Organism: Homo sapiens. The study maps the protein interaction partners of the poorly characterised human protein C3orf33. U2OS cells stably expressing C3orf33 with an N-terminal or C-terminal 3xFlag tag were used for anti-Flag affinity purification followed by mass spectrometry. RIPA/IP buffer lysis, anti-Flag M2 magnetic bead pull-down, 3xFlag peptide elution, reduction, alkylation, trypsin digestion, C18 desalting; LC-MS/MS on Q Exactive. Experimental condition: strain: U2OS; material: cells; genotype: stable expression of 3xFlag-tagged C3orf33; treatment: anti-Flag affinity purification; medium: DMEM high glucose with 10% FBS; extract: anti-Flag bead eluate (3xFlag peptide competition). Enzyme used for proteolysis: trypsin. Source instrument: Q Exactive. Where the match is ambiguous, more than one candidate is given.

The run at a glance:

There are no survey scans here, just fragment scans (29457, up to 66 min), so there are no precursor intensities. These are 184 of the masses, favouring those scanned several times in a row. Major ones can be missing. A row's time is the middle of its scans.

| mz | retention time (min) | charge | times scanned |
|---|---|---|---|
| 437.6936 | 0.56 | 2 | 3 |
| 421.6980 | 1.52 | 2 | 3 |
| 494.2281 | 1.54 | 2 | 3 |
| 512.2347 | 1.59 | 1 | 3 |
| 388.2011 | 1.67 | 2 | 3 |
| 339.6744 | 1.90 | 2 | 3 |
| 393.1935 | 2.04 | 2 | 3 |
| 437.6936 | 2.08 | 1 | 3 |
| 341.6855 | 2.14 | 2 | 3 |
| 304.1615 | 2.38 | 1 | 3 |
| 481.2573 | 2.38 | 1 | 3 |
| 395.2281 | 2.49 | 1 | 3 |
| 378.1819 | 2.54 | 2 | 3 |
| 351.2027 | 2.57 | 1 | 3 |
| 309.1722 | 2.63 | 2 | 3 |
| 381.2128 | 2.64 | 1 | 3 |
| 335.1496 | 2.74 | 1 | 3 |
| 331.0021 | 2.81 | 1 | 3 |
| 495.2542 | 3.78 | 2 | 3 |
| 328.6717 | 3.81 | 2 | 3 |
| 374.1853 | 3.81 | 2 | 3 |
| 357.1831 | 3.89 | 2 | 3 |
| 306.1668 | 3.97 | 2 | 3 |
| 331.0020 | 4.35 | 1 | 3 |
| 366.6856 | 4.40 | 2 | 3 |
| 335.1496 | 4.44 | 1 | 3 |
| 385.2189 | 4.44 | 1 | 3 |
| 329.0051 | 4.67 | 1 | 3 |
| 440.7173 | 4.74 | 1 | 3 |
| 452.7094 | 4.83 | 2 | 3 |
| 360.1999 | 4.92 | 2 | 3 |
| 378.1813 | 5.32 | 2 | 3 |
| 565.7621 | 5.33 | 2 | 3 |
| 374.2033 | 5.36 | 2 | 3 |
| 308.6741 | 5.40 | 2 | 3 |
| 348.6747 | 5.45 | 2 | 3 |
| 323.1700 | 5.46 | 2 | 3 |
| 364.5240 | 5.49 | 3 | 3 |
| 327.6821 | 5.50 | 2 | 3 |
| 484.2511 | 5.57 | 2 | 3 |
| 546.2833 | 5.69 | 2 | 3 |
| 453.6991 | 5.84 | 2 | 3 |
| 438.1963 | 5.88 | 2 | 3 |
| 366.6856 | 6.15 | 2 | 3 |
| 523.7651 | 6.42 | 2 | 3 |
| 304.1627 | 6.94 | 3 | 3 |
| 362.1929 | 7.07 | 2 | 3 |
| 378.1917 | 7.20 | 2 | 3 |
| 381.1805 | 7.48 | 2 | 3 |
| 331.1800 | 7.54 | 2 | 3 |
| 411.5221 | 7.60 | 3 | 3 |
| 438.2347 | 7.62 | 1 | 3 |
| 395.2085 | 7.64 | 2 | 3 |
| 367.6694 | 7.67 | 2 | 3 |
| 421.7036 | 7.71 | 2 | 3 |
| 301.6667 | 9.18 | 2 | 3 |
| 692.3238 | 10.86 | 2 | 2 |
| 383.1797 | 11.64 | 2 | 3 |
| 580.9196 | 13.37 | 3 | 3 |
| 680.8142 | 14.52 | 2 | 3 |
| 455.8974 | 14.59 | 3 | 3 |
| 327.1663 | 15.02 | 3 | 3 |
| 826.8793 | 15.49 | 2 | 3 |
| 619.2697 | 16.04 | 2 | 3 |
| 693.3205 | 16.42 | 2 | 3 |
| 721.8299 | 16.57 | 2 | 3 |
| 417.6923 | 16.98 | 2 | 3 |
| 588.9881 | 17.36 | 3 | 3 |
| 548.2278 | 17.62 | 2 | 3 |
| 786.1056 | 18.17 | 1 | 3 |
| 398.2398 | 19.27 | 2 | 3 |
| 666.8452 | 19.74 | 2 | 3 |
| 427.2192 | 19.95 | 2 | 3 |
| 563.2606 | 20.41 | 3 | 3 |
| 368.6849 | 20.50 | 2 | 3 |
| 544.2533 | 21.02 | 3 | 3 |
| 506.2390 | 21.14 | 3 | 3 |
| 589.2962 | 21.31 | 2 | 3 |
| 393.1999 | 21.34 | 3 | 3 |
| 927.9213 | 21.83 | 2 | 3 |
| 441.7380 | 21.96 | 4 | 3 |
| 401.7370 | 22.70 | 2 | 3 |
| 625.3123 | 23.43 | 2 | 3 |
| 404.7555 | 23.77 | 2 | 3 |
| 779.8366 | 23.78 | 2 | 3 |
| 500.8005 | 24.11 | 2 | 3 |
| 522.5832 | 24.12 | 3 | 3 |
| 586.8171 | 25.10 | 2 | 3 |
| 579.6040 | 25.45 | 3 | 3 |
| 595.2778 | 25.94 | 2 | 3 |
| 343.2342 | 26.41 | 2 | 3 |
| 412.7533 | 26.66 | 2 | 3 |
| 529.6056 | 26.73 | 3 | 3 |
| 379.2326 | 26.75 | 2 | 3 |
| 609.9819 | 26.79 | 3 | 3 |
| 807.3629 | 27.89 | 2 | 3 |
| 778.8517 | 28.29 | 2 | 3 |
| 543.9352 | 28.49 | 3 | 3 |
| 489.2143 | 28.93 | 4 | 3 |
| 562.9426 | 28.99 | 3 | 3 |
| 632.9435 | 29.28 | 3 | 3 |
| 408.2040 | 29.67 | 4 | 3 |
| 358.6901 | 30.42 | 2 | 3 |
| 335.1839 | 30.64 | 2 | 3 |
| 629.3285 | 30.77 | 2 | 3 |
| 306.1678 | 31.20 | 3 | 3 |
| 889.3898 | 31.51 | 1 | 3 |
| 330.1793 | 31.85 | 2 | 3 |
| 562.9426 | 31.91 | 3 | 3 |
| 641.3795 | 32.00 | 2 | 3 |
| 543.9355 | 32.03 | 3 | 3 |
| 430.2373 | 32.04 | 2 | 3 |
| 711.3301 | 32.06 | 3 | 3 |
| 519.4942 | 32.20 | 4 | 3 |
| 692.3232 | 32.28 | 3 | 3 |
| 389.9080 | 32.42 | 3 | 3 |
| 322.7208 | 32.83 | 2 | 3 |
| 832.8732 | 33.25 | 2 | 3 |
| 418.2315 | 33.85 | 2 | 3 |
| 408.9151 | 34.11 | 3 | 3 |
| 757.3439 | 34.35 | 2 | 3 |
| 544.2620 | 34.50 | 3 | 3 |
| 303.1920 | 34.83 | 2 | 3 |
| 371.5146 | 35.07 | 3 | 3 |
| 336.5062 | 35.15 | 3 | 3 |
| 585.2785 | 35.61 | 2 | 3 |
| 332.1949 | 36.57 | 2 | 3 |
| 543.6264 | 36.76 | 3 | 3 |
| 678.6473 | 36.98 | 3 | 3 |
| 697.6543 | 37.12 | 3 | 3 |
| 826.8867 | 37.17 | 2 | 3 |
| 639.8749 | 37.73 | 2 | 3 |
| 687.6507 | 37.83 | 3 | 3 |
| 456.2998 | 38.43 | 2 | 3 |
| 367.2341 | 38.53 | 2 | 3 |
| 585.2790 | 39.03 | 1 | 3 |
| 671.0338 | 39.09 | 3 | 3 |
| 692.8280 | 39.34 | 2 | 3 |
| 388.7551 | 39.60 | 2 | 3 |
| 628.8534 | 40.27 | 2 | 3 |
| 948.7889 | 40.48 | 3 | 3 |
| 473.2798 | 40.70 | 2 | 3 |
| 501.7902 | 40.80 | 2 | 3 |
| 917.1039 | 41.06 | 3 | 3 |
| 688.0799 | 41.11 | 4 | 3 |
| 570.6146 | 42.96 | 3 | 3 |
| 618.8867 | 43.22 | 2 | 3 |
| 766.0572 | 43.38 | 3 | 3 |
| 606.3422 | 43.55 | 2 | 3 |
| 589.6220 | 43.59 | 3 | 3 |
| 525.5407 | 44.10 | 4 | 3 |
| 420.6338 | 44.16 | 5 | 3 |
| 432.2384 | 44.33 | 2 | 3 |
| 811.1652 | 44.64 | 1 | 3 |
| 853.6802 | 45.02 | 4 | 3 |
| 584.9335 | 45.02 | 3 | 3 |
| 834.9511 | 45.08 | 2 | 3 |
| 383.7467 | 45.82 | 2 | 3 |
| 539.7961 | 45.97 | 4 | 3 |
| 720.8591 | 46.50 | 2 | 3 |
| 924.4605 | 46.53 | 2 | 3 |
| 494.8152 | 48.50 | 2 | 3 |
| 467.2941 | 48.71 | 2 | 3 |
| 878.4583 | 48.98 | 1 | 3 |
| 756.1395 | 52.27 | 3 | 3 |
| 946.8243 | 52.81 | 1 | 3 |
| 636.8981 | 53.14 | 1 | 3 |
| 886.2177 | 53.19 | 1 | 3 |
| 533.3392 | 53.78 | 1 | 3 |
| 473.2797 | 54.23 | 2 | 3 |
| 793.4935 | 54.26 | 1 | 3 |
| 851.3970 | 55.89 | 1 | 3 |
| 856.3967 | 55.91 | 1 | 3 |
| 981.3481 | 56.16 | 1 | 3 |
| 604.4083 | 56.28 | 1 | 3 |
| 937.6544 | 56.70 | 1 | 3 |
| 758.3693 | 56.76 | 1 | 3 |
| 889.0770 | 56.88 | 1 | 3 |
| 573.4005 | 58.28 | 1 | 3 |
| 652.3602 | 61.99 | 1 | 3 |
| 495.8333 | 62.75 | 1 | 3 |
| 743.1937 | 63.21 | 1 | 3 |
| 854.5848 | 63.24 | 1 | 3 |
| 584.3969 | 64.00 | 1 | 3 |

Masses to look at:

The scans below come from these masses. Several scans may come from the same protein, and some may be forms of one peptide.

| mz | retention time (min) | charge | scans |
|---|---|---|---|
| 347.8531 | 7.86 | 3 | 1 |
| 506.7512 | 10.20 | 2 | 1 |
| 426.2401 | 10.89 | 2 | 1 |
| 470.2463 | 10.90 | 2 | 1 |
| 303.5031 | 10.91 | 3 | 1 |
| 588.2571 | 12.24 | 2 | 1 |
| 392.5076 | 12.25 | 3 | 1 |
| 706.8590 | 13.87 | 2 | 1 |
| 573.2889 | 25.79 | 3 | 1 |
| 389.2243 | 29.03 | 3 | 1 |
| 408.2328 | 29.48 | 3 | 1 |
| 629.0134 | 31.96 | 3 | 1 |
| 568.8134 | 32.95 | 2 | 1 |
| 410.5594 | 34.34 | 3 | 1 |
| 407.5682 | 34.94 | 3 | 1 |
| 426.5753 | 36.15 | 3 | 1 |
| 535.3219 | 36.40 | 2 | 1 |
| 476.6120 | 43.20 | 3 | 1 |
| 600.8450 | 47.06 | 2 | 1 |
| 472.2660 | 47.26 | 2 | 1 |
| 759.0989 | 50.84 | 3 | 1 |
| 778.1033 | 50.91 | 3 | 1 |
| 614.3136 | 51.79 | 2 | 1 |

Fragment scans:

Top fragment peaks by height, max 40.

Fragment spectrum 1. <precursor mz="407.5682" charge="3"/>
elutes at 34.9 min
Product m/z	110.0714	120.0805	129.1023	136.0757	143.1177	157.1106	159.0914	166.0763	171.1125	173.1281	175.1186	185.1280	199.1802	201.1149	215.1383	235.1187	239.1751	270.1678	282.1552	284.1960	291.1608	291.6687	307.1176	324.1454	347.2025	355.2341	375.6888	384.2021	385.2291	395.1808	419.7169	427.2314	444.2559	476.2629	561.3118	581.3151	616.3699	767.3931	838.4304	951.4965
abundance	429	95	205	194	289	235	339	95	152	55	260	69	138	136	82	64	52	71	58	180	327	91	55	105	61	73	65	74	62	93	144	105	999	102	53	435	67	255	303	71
Annotation: 175.1186: y1, 347.2025: y3, 444.2559: y4, 581.3151: y5, 291.1608: y5²⁺, 767.3931: y6, 384.2021: y6²⁺, 838.4304: y7, 419.7169: y7²⁺, 476.2629: y8²⁺, 561.3118: y10²⁺, 427.2314: y4-NH3, 282.1552: y5-H2O²⁺, 375.6888: y6-NH3²⁺, 129.1023: a2, 143.1177: int. GI-CO, 171.1125: int. GI, 185.1280: int. IA, 235.1187: int. HP, 284.1960: int. GII, 324.1454: int. WH, 355.2341: int. GIIA, 395.1808: int. AWH, 110.0714: immonium H, 159.0914: immonium W
Rank 1: VGIIAWHPTAR - 0.99
From: Coronin-1B (CORO1B, Q9BR76)

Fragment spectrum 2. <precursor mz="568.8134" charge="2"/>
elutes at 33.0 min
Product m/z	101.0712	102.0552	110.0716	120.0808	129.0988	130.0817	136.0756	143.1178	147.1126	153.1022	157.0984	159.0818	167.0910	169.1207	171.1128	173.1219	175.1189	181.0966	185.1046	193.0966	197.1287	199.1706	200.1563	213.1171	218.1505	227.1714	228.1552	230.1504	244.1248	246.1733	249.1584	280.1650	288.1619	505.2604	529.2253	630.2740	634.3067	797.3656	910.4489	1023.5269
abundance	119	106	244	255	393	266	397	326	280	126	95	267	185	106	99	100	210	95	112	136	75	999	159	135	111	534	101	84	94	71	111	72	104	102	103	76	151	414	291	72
Annotation: 147.1126: y1, 218.1505: y2, 505.2604: y4, 634.3067: y5, 797.3656: y6, 910.4489: y7, 1023.5269: y8, 227.1714: b2, 244.1248: y4-H2O²⁺, 102.0552: immonium E, 136.0756: immonium Y
Rank 1: LLIYETE(+57.02)AK - 0.70
From: RNA-binding protein 25 (RBM25, P49756), if the peptide is right

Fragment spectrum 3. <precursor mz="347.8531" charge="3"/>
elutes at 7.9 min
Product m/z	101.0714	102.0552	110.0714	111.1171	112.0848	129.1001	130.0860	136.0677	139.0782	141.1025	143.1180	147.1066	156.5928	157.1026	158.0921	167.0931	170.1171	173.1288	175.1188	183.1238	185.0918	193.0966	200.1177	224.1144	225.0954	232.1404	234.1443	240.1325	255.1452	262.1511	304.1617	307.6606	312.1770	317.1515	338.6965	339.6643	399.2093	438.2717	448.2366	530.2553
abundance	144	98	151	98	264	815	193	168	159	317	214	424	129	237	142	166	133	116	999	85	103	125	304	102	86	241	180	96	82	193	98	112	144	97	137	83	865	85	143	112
Annotation: 175.1188: y1, 312.1770: y2, 156.5928: y2²⁺, 399.2093: y3, 530.2553: b5, 158.0921: y1-NH3, 240.1325: b2-NH3, 185.0918: b3-NH3²⁺, 101.0714: immonium Q, 102.0552: immonium E, 110.0714: immonium H
Rank 1: KQESGISHR - 0.99
From: Regulator of nonsense transcripts 3B (UPF3B, Q9BZI7)

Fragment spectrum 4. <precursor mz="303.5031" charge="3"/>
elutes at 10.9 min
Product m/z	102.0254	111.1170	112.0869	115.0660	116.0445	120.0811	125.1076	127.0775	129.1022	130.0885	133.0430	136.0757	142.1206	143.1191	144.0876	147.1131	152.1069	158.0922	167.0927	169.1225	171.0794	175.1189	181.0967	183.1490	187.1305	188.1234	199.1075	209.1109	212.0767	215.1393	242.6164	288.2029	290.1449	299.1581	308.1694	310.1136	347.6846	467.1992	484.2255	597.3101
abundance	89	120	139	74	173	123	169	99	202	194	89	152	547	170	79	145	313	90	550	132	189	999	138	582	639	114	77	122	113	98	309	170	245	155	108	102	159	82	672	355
Annotation: 175.1189: y1, 290.1449: y2, 484.2255: y3, 242.6164: y3²⁺, 597.3101: y4, 299.1581: y4²⁺, 347.6846: y5²⁺, 215.1393: b2, 158.0922: y1-NH3, 467.1992: y3-NH3, 112.0869: immonium R-NH3
Rank 1: LTPIH(+57.02)DR - 0.75
From: Proteasome subunit beta type-6 (PSMB6, P28072), if the peptide is right

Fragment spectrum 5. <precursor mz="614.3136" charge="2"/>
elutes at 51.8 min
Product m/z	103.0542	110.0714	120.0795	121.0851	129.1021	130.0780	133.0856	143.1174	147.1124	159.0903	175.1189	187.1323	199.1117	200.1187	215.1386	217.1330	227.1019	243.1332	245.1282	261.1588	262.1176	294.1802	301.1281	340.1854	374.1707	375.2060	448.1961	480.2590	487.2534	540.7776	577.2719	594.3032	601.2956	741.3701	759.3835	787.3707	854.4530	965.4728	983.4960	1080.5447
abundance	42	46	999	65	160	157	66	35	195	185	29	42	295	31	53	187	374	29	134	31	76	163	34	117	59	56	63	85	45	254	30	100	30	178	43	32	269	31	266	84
Annotation: 147.1124: y1, 294.1802: y2, 480.2590: y3, 594.3032: y4, 741.3701: y5, 854.4530: y6, 983.4960: y7, 1080.5447: y8, 540.7776: y8²⁺, 245.1282: b2, 374.1707: b3, 487.2534: b4, 129.1021: y1-H2O, 577.2719: y4-NH3, 217.1330: a2, 215.1386: int. EL-CO, 227.1019: int. PE, 243.1332: int. EL, 261.1588: int. LF, 262.1176: int. FN, 301.1281: int. NW, 340.1854: int. PEL, 448.1961: int. FNW, 601.2956: int. PELFN, 787.3707: int. PELFNW, 120.0795: immonium F, 159.0903: immonium W
Rank 1: FPELFNWFK - 0.99
From: Paired amphipathic helix protein Sin3a (SIN3A, Q96ST3)

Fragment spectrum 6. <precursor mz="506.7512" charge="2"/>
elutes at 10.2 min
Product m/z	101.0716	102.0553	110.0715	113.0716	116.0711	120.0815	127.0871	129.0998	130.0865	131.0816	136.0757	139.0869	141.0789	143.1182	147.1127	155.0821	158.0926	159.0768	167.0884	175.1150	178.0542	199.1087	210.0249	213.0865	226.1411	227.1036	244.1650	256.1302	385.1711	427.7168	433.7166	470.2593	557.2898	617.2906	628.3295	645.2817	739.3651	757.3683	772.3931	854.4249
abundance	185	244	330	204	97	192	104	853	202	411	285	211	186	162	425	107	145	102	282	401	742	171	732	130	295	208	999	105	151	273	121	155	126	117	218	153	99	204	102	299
Annotation: 147.1127: y1, 244.1650: y2, 470.2593: y4, 557.2898: y5, 628.3295: y6, 757.3683: y7, 854.4249: y8, 427.7168: y8²⁺, 159.0768: b1, 256.1302: b2, 385.1711: b3, 130.0865: y1-NH3, 739.3651: y7-H2O, 131.0816: a1, 102.0553: immonium E
Rank 1: (+57.02)-TPEASPEPK - 0.90
From: 26S proteasome non-ATPase regulatory subunit 1 (PSMD1, Q99460)

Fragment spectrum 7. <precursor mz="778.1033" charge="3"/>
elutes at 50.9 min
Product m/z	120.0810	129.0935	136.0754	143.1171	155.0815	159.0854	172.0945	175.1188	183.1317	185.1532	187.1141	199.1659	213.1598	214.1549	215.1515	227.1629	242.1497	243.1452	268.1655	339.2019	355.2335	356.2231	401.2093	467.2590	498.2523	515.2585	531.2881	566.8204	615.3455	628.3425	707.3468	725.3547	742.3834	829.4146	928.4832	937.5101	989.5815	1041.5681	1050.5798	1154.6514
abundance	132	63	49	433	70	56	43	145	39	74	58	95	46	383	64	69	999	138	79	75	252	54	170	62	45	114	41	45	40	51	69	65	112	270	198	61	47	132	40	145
Annotation: 175.1188: y1, 401.2093: y3, 515.2585: y4, 628.3425: y5, 742.3834: y6, 829.4146: y7, 928.4832: y8, 1041.5681: y9, 1154.6514: y10, 242.1497: b2, 355.2335: b3, 725.3547: y6-NH3, 143.1171: a1, 214.1549: a2, 155.0815: int. PG, 213.1598: int. VL, 268.1655: int. IPG, 339.2019: int. AIPG, 467.2590: int. PGLAGA
Rank 1: (+57.02)-IAIPGLAGAGNSVLLVSNLNPER - 0.70
From: Polypyrimidine tract-binding protein 1 (PTBP1, P26599), if the peptide is right

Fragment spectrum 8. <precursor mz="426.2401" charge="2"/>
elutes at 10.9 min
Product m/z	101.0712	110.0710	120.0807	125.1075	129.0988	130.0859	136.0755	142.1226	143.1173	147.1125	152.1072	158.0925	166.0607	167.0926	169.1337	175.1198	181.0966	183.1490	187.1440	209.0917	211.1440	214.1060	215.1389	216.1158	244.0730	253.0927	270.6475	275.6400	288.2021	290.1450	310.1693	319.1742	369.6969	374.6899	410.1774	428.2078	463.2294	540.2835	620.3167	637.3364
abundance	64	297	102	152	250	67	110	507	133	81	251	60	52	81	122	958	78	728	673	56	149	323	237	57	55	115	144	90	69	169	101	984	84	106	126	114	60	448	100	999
Annotation: 175.1198: y1, 290.1450: y2, 540.2835: y4, 270.6475: y4²⁺, 637.3364: y5, 319.1742: y5²⁺, 369.6969: y6²⁺, 215.1389: b2, 158.0925: y1-NH3, 410.1774: y3-NH3, 620.3167: y5-NH3, 310.1693: y5-H2O²⁺, 187.1440: a2, 183.1490: int. PI-CO, 211.1440: int. PI, 253.0927: int. HD, 463.2294: int. PIHD, 110.0710: immonium H
Rank 1: LTPIHDR - 0.95
From: Proteasome subunit beta type-6 (PSMB6, P28072)

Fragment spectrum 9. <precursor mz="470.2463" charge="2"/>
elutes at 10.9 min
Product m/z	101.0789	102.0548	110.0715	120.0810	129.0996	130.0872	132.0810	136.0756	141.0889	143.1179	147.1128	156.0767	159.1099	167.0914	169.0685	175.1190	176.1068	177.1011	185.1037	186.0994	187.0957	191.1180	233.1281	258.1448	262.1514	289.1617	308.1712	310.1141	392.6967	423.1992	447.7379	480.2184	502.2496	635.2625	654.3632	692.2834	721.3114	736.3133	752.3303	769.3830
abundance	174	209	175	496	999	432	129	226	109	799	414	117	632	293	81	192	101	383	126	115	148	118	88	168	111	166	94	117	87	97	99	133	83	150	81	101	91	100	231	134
Annotation: 147.1128: y1, 769.3830: y7, 480.2184: b4, 130.0872: y1-NH3, 258.1448: y2-H2O, 143.1179: a1, 310.1141: int. GDH, 423.1992: int. GDHL, 102.0548: immonium E, 110.0715: immonium H
Rank 1: (+57.02)-LGDHLAEK - 0.40 or LGDH(+57.02)LAEK - 0.25
The site of the modification is ambiguous.
From: Protein virilizer homolog (VIRMA, Q69YN4), if the peptide is right

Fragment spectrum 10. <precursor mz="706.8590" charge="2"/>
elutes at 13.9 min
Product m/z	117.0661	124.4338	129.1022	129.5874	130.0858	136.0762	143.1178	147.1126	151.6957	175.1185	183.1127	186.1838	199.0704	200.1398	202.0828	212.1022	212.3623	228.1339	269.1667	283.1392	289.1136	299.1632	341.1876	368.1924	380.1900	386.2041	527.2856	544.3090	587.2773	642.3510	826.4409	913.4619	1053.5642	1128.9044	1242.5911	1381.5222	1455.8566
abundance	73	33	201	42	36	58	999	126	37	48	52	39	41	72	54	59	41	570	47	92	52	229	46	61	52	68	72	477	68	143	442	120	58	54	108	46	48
Annotation: 147.1126: y1, 544.3090: y5, 826.4409: y8, 228.1339: b2, 386.2041: b4, 587.2773: b6, 129.1022: y1-H2O, 130.0858: y1-NH3, 527.2856: y5-NH3, 368.1924: b4-H2O, 143.1178: a1, 200.1398: a2, 202.0828: int. SN, 212.1022: int. PN, 283.1392: int. PGQ, 289.1136: int. SNS, 380.1900: int. PGQP
Rank 1: (+57.02)-LGASNSPGQPNSVK - 0.70
From: RNA-binding protein 25 (RBM25, P49756), if the peptide is right

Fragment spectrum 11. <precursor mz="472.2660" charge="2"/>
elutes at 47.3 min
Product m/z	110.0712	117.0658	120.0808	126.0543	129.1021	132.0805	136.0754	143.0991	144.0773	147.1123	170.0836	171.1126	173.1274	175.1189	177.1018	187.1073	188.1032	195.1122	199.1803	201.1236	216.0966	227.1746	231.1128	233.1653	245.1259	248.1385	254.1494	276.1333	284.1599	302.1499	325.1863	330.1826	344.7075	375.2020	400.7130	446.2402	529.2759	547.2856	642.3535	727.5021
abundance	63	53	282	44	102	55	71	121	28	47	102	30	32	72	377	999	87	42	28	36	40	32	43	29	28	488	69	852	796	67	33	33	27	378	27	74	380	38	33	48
Annotation: 187.1073: y2, 284.1599: y3, 276.1333: b2, 375.2020: b3, 446.2402: b4, 547.2856: b5, 529.2759: b5-H2O, 642.3535: b6-H2O, 177.1018: a1, 248.1385: a2, 171.1126: int. AV, 195.1122: int. PP, 120.0808: immonium F
Rank 1: (+57.02)-FAVATLPPA - 0.75
From: Proteasome subunit beta type-6 (PSMB6, P28072), if the peptide is right

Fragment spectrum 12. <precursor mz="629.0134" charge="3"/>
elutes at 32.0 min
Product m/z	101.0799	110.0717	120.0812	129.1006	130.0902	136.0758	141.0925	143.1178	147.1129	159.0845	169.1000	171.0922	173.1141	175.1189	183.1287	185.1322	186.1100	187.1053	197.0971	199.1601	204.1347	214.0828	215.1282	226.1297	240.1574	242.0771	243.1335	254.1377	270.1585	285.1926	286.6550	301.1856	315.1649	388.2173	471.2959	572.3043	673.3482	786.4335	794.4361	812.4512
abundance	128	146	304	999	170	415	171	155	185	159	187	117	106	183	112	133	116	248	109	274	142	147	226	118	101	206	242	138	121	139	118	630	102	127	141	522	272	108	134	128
Annotation: 147.1129: y1, 204.1347: y2, 301.1856: y3, 388.2173: y4, 572.3043: y6, 286.6550: y6²⁺, 673.3482: y7, 786.4335: y8, 285.1926: b2, 812.4512: b7, 187.1053: y2-NH3, 794.4361: b7-H2O, 129.1006: a1, 243.1335: int. LE
Rank 1: (+57.02)-VKLESPTVSTLTPSSPGK - 0.70
From: Pyrroline-5-carboxylate reductase 2 (PYCR2, Q96C36), if the peptide is right

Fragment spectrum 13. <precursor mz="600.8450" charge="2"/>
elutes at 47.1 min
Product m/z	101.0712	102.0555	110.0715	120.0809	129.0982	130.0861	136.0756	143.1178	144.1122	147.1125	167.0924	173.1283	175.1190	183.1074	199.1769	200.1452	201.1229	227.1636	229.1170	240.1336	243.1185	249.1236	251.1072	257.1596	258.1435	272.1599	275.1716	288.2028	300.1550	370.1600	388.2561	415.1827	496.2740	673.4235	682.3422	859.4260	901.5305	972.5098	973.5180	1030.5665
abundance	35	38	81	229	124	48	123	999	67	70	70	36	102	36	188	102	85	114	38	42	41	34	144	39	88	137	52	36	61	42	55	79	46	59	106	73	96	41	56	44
Annotation: 147.1125: y1, 275.1716: y2, 388.2561: y3, 673.4235: y6, 901.5305: y8, 1030.5665: y9, 300.1550: b2, 415.1827: b3, 130.0861: y1-NH3, 257.1596: y2-H2O, 258.1435: y2-NH3, 682.3422: b6-H2O, 143.1178: a1, 272.1599: a2, 201.1229: int. DL-CO, 229.1170: int. DL, 101.0712: immonium Q, 102.0555: immonium E
Rank 1: (+57.02)-LEDLATLIQK - 0.85
From: Unconventional myosin-Ib (MYO1B, O43795)

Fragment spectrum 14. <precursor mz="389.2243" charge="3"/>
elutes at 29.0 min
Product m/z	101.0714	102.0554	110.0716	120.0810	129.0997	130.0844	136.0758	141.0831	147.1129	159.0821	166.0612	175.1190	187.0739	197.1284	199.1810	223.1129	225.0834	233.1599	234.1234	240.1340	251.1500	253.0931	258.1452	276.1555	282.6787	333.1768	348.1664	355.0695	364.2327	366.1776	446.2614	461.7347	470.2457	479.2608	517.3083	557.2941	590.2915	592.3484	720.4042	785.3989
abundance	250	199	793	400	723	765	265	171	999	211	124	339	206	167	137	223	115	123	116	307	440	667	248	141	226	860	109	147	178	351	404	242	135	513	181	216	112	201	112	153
Annotation: 147.1129: y1, 276.1555: y2, 333.1768: y3, 446.2614: y4, 470.2457: y8²⁺, 364.2327: b3, 479.2608: b4, 240.1340: b4²⁺, 592.3484: b5, 720.4042: b6, 130.0844: y1-NH3, 258.1452: y2-H2O, 557.2941: y5-NH3, 785.3989: y7-NH3, 461.7347: y8-NH3²⁺, 199.1810: a2, 251.1500: int. LH, 253.0931: int. HD, 366.1776: int. LHD, 101.0714: immonium Q, 102.0554: immonium E, 110.0716: immonium H
Rank 1: LLHDLQIGEK - 0.99
From: RNA-binding protein 25 (RBM25, P49756)

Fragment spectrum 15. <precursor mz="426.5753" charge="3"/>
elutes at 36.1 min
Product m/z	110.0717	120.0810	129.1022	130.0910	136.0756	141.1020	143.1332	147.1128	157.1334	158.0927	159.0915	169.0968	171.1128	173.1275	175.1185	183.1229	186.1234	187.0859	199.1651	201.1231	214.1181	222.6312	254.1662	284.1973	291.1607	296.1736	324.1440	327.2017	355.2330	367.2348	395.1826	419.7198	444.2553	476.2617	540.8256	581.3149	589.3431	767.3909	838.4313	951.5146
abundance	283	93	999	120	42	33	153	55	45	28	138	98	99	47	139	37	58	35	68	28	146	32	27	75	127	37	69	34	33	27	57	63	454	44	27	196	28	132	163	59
Against scan 1, this peptide measures about 57.02 Da heavier. Shared peaks include that scan's y1, y4, y5, y5²⁺, y6, y7, y7²⁺ and y8²⁺.
Annotation: 175.1185: y1, 444.2553: y4, 222.6312: y4²⁺, 581.3149: y5, 291.1607: y5²⁺, 767.3909: y6, 838.4313: y7, 419.7198: y7²⁺, 951.5146: y8, 476.2617: y8²⁺, 214.1181: b2, 327.2017: b3, 158.0927: y1-NH3, 129.1022: a1, 186.1234: a2, 171.1128: int. GI, 284.1973: int. GII, 324.1440: int. WH, 355.2330: int. GIIA, 395.1826: int. AWH, 110.0717: immonium H, 159.0915: immonium W
Rank 1: (+57.02)-VGIIAWHPTAR - 0.70
From: Coronin-1B (CORO1B, Q9BR76), if the peptide is right

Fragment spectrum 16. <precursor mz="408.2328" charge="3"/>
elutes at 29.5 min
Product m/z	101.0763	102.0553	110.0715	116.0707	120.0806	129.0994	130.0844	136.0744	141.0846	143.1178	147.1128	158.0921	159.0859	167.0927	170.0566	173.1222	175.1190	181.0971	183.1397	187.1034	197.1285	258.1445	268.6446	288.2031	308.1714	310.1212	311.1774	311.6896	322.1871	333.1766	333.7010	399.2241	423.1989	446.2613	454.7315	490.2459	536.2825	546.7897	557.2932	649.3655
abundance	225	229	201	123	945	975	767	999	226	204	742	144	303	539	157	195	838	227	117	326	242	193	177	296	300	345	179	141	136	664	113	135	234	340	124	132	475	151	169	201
Annotation: 147.1128: y1, 333.1766: y3, 167.0927: y3²⁺, 446.2613: y4, 536.2825: b4, 268.6446: b4²⁺, 649.3655: b5, 130.0844: y1-NH3, 258.1445: y2-H2O, 557.2932: y5-NH3, 143.1178: a1, 102.0553: immonium E, 110.0715: immonium H
Rank 1: (+57.02)-LLHDLQIGEK - 0.35 or LLH(+57.02)DLQIGEK - 0.35
The site of the modification is ambiguous.
From: RNA-binding protein 25 (RBM25, P49756), if the peptide is right

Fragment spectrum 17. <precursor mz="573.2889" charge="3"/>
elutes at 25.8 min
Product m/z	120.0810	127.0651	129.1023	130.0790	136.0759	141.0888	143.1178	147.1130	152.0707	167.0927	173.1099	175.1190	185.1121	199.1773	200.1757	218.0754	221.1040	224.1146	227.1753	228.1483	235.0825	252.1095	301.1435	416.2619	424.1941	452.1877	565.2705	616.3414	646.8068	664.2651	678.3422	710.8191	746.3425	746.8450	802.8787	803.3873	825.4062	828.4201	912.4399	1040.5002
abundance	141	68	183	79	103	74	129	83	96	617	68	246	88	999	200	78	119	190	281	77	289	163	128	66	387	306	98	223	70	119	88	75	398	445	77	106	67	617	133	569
Annotation: 175.1190: y1, 416.2619: y3, 616.3414: y5, 828.4201: y7, 1040.5002: y9, 710.8191: y12²⁺, 746.3425: y13²⁺, 802.8787: y14²⁺, 227.1753: b2, 199.1773: a2, 224.1146: int. GH(+57.02)-CO, 252.1095: int. GH(+57.02), 452.1877: int. AEGH(+57.02), 746.8450: y13²⁺ isotope, 803.3873: y14²⁺ isotope
Rank 1: LLAEGH(+57.02)PDPDAELQR - 0.60 or LLAE(+57.02)GHPDPDAELQR - 0.10
The site of the modification is ambiguous.
From: RNA-binding protein 25 (RBM25, P49756), if the peptide is right

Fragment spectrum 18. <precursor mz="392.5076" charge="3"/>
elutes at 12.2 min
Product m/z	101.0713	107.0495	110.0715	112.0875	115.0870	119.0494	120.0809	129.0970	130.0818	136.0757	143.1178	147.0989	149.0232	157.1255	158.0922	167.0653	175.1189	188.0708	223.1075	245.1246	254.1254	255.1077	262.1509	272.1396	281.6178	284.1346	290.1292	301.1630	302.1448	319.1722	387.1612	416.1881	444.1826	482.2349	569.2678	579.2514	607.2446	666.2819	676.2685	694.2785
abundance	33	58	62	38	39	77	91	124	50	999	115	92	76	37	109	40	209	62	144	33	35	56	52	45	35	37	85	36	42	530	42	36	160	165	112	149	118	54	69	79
Annotation: 175.1189: y1, 262.1509: y2, 319.1722: y3, 482.2349: y4, 569.2678: y5, 387.1612: b3, 444.1826: b4, 607.2446: b5, 694.2785: b6, 158.0922: y1-NH3, 245.1246: y2-NH3, 301.1630: y3-H2O, 302.1448: y3-NH3, 254.1254: b2-H2O, 255.1077: b2-NH3, 676.2685: b6-H2O, 416.1881: a4, 579.2514: a5, 666.2819: a6, 112.0875: immonium R-NH3, 136.0757: immonium Y
Rank 1: DRDGYSYGSR - 0.99
From: Serine/arginine-rich splicing factor 6 (SRSF6, Q13247)

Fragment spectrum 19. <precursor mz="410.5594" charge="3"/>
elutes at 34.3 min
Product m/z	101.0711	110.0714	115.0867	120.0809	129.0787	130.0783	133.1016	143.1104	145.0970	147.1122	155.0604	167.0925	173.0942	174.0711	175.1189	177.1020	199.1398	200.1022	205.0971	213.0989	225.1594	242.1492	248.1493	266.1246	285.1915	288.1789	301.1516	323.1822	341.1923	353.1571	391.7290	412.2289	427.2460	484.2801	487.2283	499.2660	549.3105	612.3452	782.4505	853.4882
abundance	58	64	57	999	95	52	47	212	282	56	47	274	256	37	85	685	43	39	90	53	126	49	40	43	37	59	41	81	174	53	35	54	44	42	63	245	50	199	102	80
Annotation: 147.1122: y1, 341.1923: y2, 412.2289: y3, 499.2660: y4, 612.3452: y5, 782.4505: y7, 391.7290: y7²⁺, 853.4882: y8, 427.2460: y8²⁺, 205.0971: b2, 323.1822: y2-H2O, 487.2283: b6-H2O, 177.1020: a2, 200.1022: int. AAG, 242.1492: int. AGI, 266.1246: int. AH(+57.02), 301.1516: int. TAAG, 353.1571: int. SAH(+57.02), 110.0714: immonium H, 120.0809: immonium F
Rank 1: GFTAAGILSAH(+57.02)K - 0.90
From: Pyrroline-5-carboxylate reductase 2 (PYCR2, Q96C36)

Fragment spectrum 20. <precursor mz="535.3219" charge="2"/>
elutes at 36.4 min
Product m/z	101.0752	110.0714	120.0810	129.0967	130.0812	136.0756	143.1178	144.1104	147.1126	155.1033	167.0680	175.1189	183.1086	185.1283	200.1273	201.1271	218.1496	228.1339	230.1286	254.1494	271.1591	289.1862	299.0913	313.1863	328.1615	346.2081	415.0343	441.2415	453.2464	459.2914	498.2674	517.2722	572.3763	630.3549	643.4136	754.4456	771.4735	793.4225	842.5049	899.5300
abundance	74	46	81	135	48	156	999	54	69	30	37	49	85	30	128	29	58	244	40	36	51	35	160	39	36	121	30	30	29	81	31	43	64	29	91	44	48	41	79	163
Annotation: 147.1126: y1, 218.1496: y2, 289.1862: y3, 346.2081: y4, 459.2914: y5, 572.3763: y6, 643.4136: y7, 771.4735: y8, 842.5049: y9, 899.5300: y10, 228.1339: b2, 498.2674: b5, 754.4456: y8-NH3, 143.1178: a1, 185.1283: int. AL, 313.1863: int. QAL, 328.1615: int. GAQA
Rank 1: (+57.02)-LGAQALLGAAK - 0.85
From: Pyrroline-5-carboxylate reductase 2 (PYCR2, Q96C36) (or a close relative)

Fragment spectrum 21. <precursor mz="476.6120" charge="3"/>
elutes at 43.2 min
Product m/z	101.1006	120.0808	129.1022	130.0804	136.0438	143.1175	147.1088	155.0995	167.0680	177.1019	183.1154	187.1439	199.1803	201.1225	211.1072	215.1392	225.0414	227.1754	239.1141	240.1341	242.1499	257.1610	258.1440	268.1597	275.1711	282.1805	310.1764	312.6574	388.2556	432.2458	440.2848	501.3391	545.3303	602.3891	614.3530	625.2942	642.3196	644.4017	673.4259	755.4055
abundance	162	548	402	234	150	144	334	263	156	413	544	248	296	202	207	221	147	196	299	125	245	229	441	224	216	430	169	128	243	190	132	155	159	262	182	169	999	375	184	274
Relative to scan 13, the neutral mass is about 227.14 Da heavier. Recurring here: scan 13's y2, y3 and y6. Shifted by that mass: that scan's b3 to 642.3196 (b5 here).
Annotation: 275.1711: y2, 388.2556: y3, 501.3391: y4, 602.3891: y5, 673.4259: y6, 642.3196: b5, 755.4055: b6, 129.1022: y1-H2O, 257.1610: y2-H2O, 258.1440: y2-NH3, 625.2942: b5-NH3, 312.6574: b5-H2O²⁺
Rank 1: QRLEDLATLIQK - 0.99
From: Unconventional myosin-Ib (MYO1B, O43795)

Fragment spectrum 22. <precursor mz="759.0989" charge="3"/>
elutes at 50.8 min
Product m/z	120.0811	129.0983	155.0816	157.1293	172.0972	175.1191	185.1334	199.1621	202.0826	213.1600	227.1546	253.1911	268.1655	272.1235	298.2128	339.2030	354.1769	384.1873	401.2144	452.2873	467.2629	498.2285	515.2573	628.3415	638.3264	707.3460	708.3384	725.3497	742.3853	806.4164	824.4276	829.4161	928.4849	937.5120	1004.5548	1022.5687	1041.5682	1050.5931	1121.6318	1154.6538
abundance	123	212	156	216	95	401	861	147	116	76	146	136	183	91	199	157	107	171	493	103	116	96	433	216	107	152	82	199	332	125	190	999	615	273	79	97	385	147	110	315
Annotation: 175.1191: y1, 401.2144: y3, 515.2573: y4, 628.3415: y5, 742.3853: y6, 829.4161: y7, 928.4849: y8, 1041.5682: y9, 1154.6538: y10, 298.2128: b3, 452.2873: b5, 1022.5687: b12, 1121.6318: b13, 384.1873: y3-NH3, 498.2285: y4-NH3, 1004.5548: b12-H2O, 155.0816: int. PG, 202.0826: int. NS, 213.1600: int. VL, 268.1655: int. IPG, 339.2030: int. AIPG, 467.2629: int. PGLAGA
Rank 1: IAIPGLAGAGNSVLLVSNLNPER - 0.99
From: Polypyrimidine tract-binding protein 1 (PTBP1, P26599)

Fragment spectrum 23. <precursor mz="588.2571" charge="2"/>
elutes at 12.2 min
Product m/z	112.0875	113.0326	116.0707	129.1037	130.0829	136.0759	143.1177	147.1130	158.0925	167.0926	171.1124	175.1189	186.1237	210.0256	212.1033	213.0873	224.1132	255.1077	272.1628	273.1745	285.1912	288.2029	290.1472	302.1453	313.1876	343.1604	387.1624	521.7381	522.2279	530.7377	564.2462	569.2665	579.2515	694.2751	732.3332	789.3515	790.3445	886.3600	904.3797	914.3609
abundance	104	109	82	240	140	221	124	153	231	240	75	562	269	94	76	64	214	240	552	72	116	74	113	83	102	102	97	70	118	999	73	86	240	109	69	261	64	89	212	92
Same neutral mass as scan 18, in a different charge state and at about the same time. Recurring here: that scan's b3, b6, y1 and y5.
Annotation: 175.1189: y1, 569.2665: y5, 732.3332: y6, 789.3515: y7, 904.3797: y8, 530.7377: y9²⁺, 387.1624: b3, 694.2751: b6, 914.3609: b8, 158.0925: y1-NH3, 302.1453: y3-NH3, 886.3600: y8-H2O, 521.7381: y9-H2O²⁺, 522.2279: y9-NH3²⁺, 255.1077: b2-NH3, 579.2515: parent-H2O²⁺, 112.0875: immonium R-NH3, 136.0759: immonium Y
Rank 1: DRDGYSYGSR - 0.99
From: Serine/arginine-rich splicing factor 6 (SRSF6, Q13247)

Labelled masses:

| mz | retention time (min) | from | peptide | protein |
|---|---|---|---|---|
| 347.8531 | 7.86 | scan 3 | KQESGISHR | UPF3B |
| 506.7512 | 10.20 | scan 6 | (+57.02)-TPEASPEPK | PSMD1 |
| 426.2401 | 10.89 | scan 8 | LTPIHDR | PSMB6 |
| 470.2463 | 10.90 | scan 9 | (+57.02)-LGDHLAEK (only a guess) | VIRMA, if the peptide is right |
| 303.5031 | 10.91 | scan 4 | LTPIH(+57.02)DR (uncertain) | PSMB6, if the peptide is right |
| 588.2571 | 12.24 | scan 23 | DRDGYSYGSR | SRSF6 |
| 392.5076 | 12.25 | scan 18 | DRDGYSYGSR | SRSF6 |
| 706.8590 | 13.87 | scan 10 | (+57.02)-LGASNSPGQPNSVK (uncertain) | RBM25, if the peptide is right |
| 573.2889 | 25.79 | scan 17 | LLAEGH(+57.02)PDPDAELQR (uncertain) | RBM25, if the peptide is right |
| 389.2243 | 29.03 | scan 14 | LLHDLQIGEK | RBM25 |
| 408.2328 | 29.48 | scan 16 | (+57.02)-LLHDLQIGEK (only a guess) | RBM25, if the peptide is right |
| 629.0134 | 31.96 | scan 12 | (+57.02)-VKLESPTVSTLTPSSPGK (uncertain) | PYCR2, if the peptide is right |
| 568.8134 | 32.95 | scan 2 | LLIYETE(+57.02)AK (uncertain) | RBM25, if the peptide is right |
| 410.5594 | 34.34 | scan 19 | GFTAAGILSAH(+57.02)K | PYCR2 |
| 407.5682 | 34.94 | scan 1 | VGIIAWHPTAR | CORO1B |
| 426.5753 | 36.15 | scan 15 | (+57.02)-VGIIAWHPTAR (uncertain) | CORO1B, if the peptide is right |
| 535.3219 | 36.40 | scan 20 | (+57.02)-LGAQALLGAAK | PYCR2 (or a close relative) |
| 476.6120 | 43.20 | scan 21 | QRLEDLATLIQK | MYO1B |
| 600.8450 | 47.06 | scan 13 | (+57.02)-LEDLATLIQK | MYO1B |
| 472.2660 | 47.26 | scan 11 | (+57.02)-FAVATLPPA (uncertain) | PSMB6, if the peptide is right |
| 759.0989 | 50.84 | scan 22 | IAIPGLAGAGNSVLLVSNLNPER | PTBP1 |
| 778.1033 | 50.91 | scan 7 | (+57.02)-IAIPGLAGAGNSVLLVSNLNPER (uncertain) | PTBP1, if the peptide is right |
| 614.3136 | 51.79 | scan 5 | FPELFNWFK | SIN3A |

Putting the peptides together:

- Scans 13 and 21: 2 peptides of Unconventional myosin-Ib (MYO1B, O43795). These scans cover residues 702-713 of its 1136 residues.
- Scans 19 and 20: 2 peptides of Pyrroline-5-carboxylate reductase 2 (PYCR2, Q96C36). These scans cover residues 18-29 and 205-215 of its 320 residues. 1 of the peptides could also come from a close relative. Scan 12 may belong here too.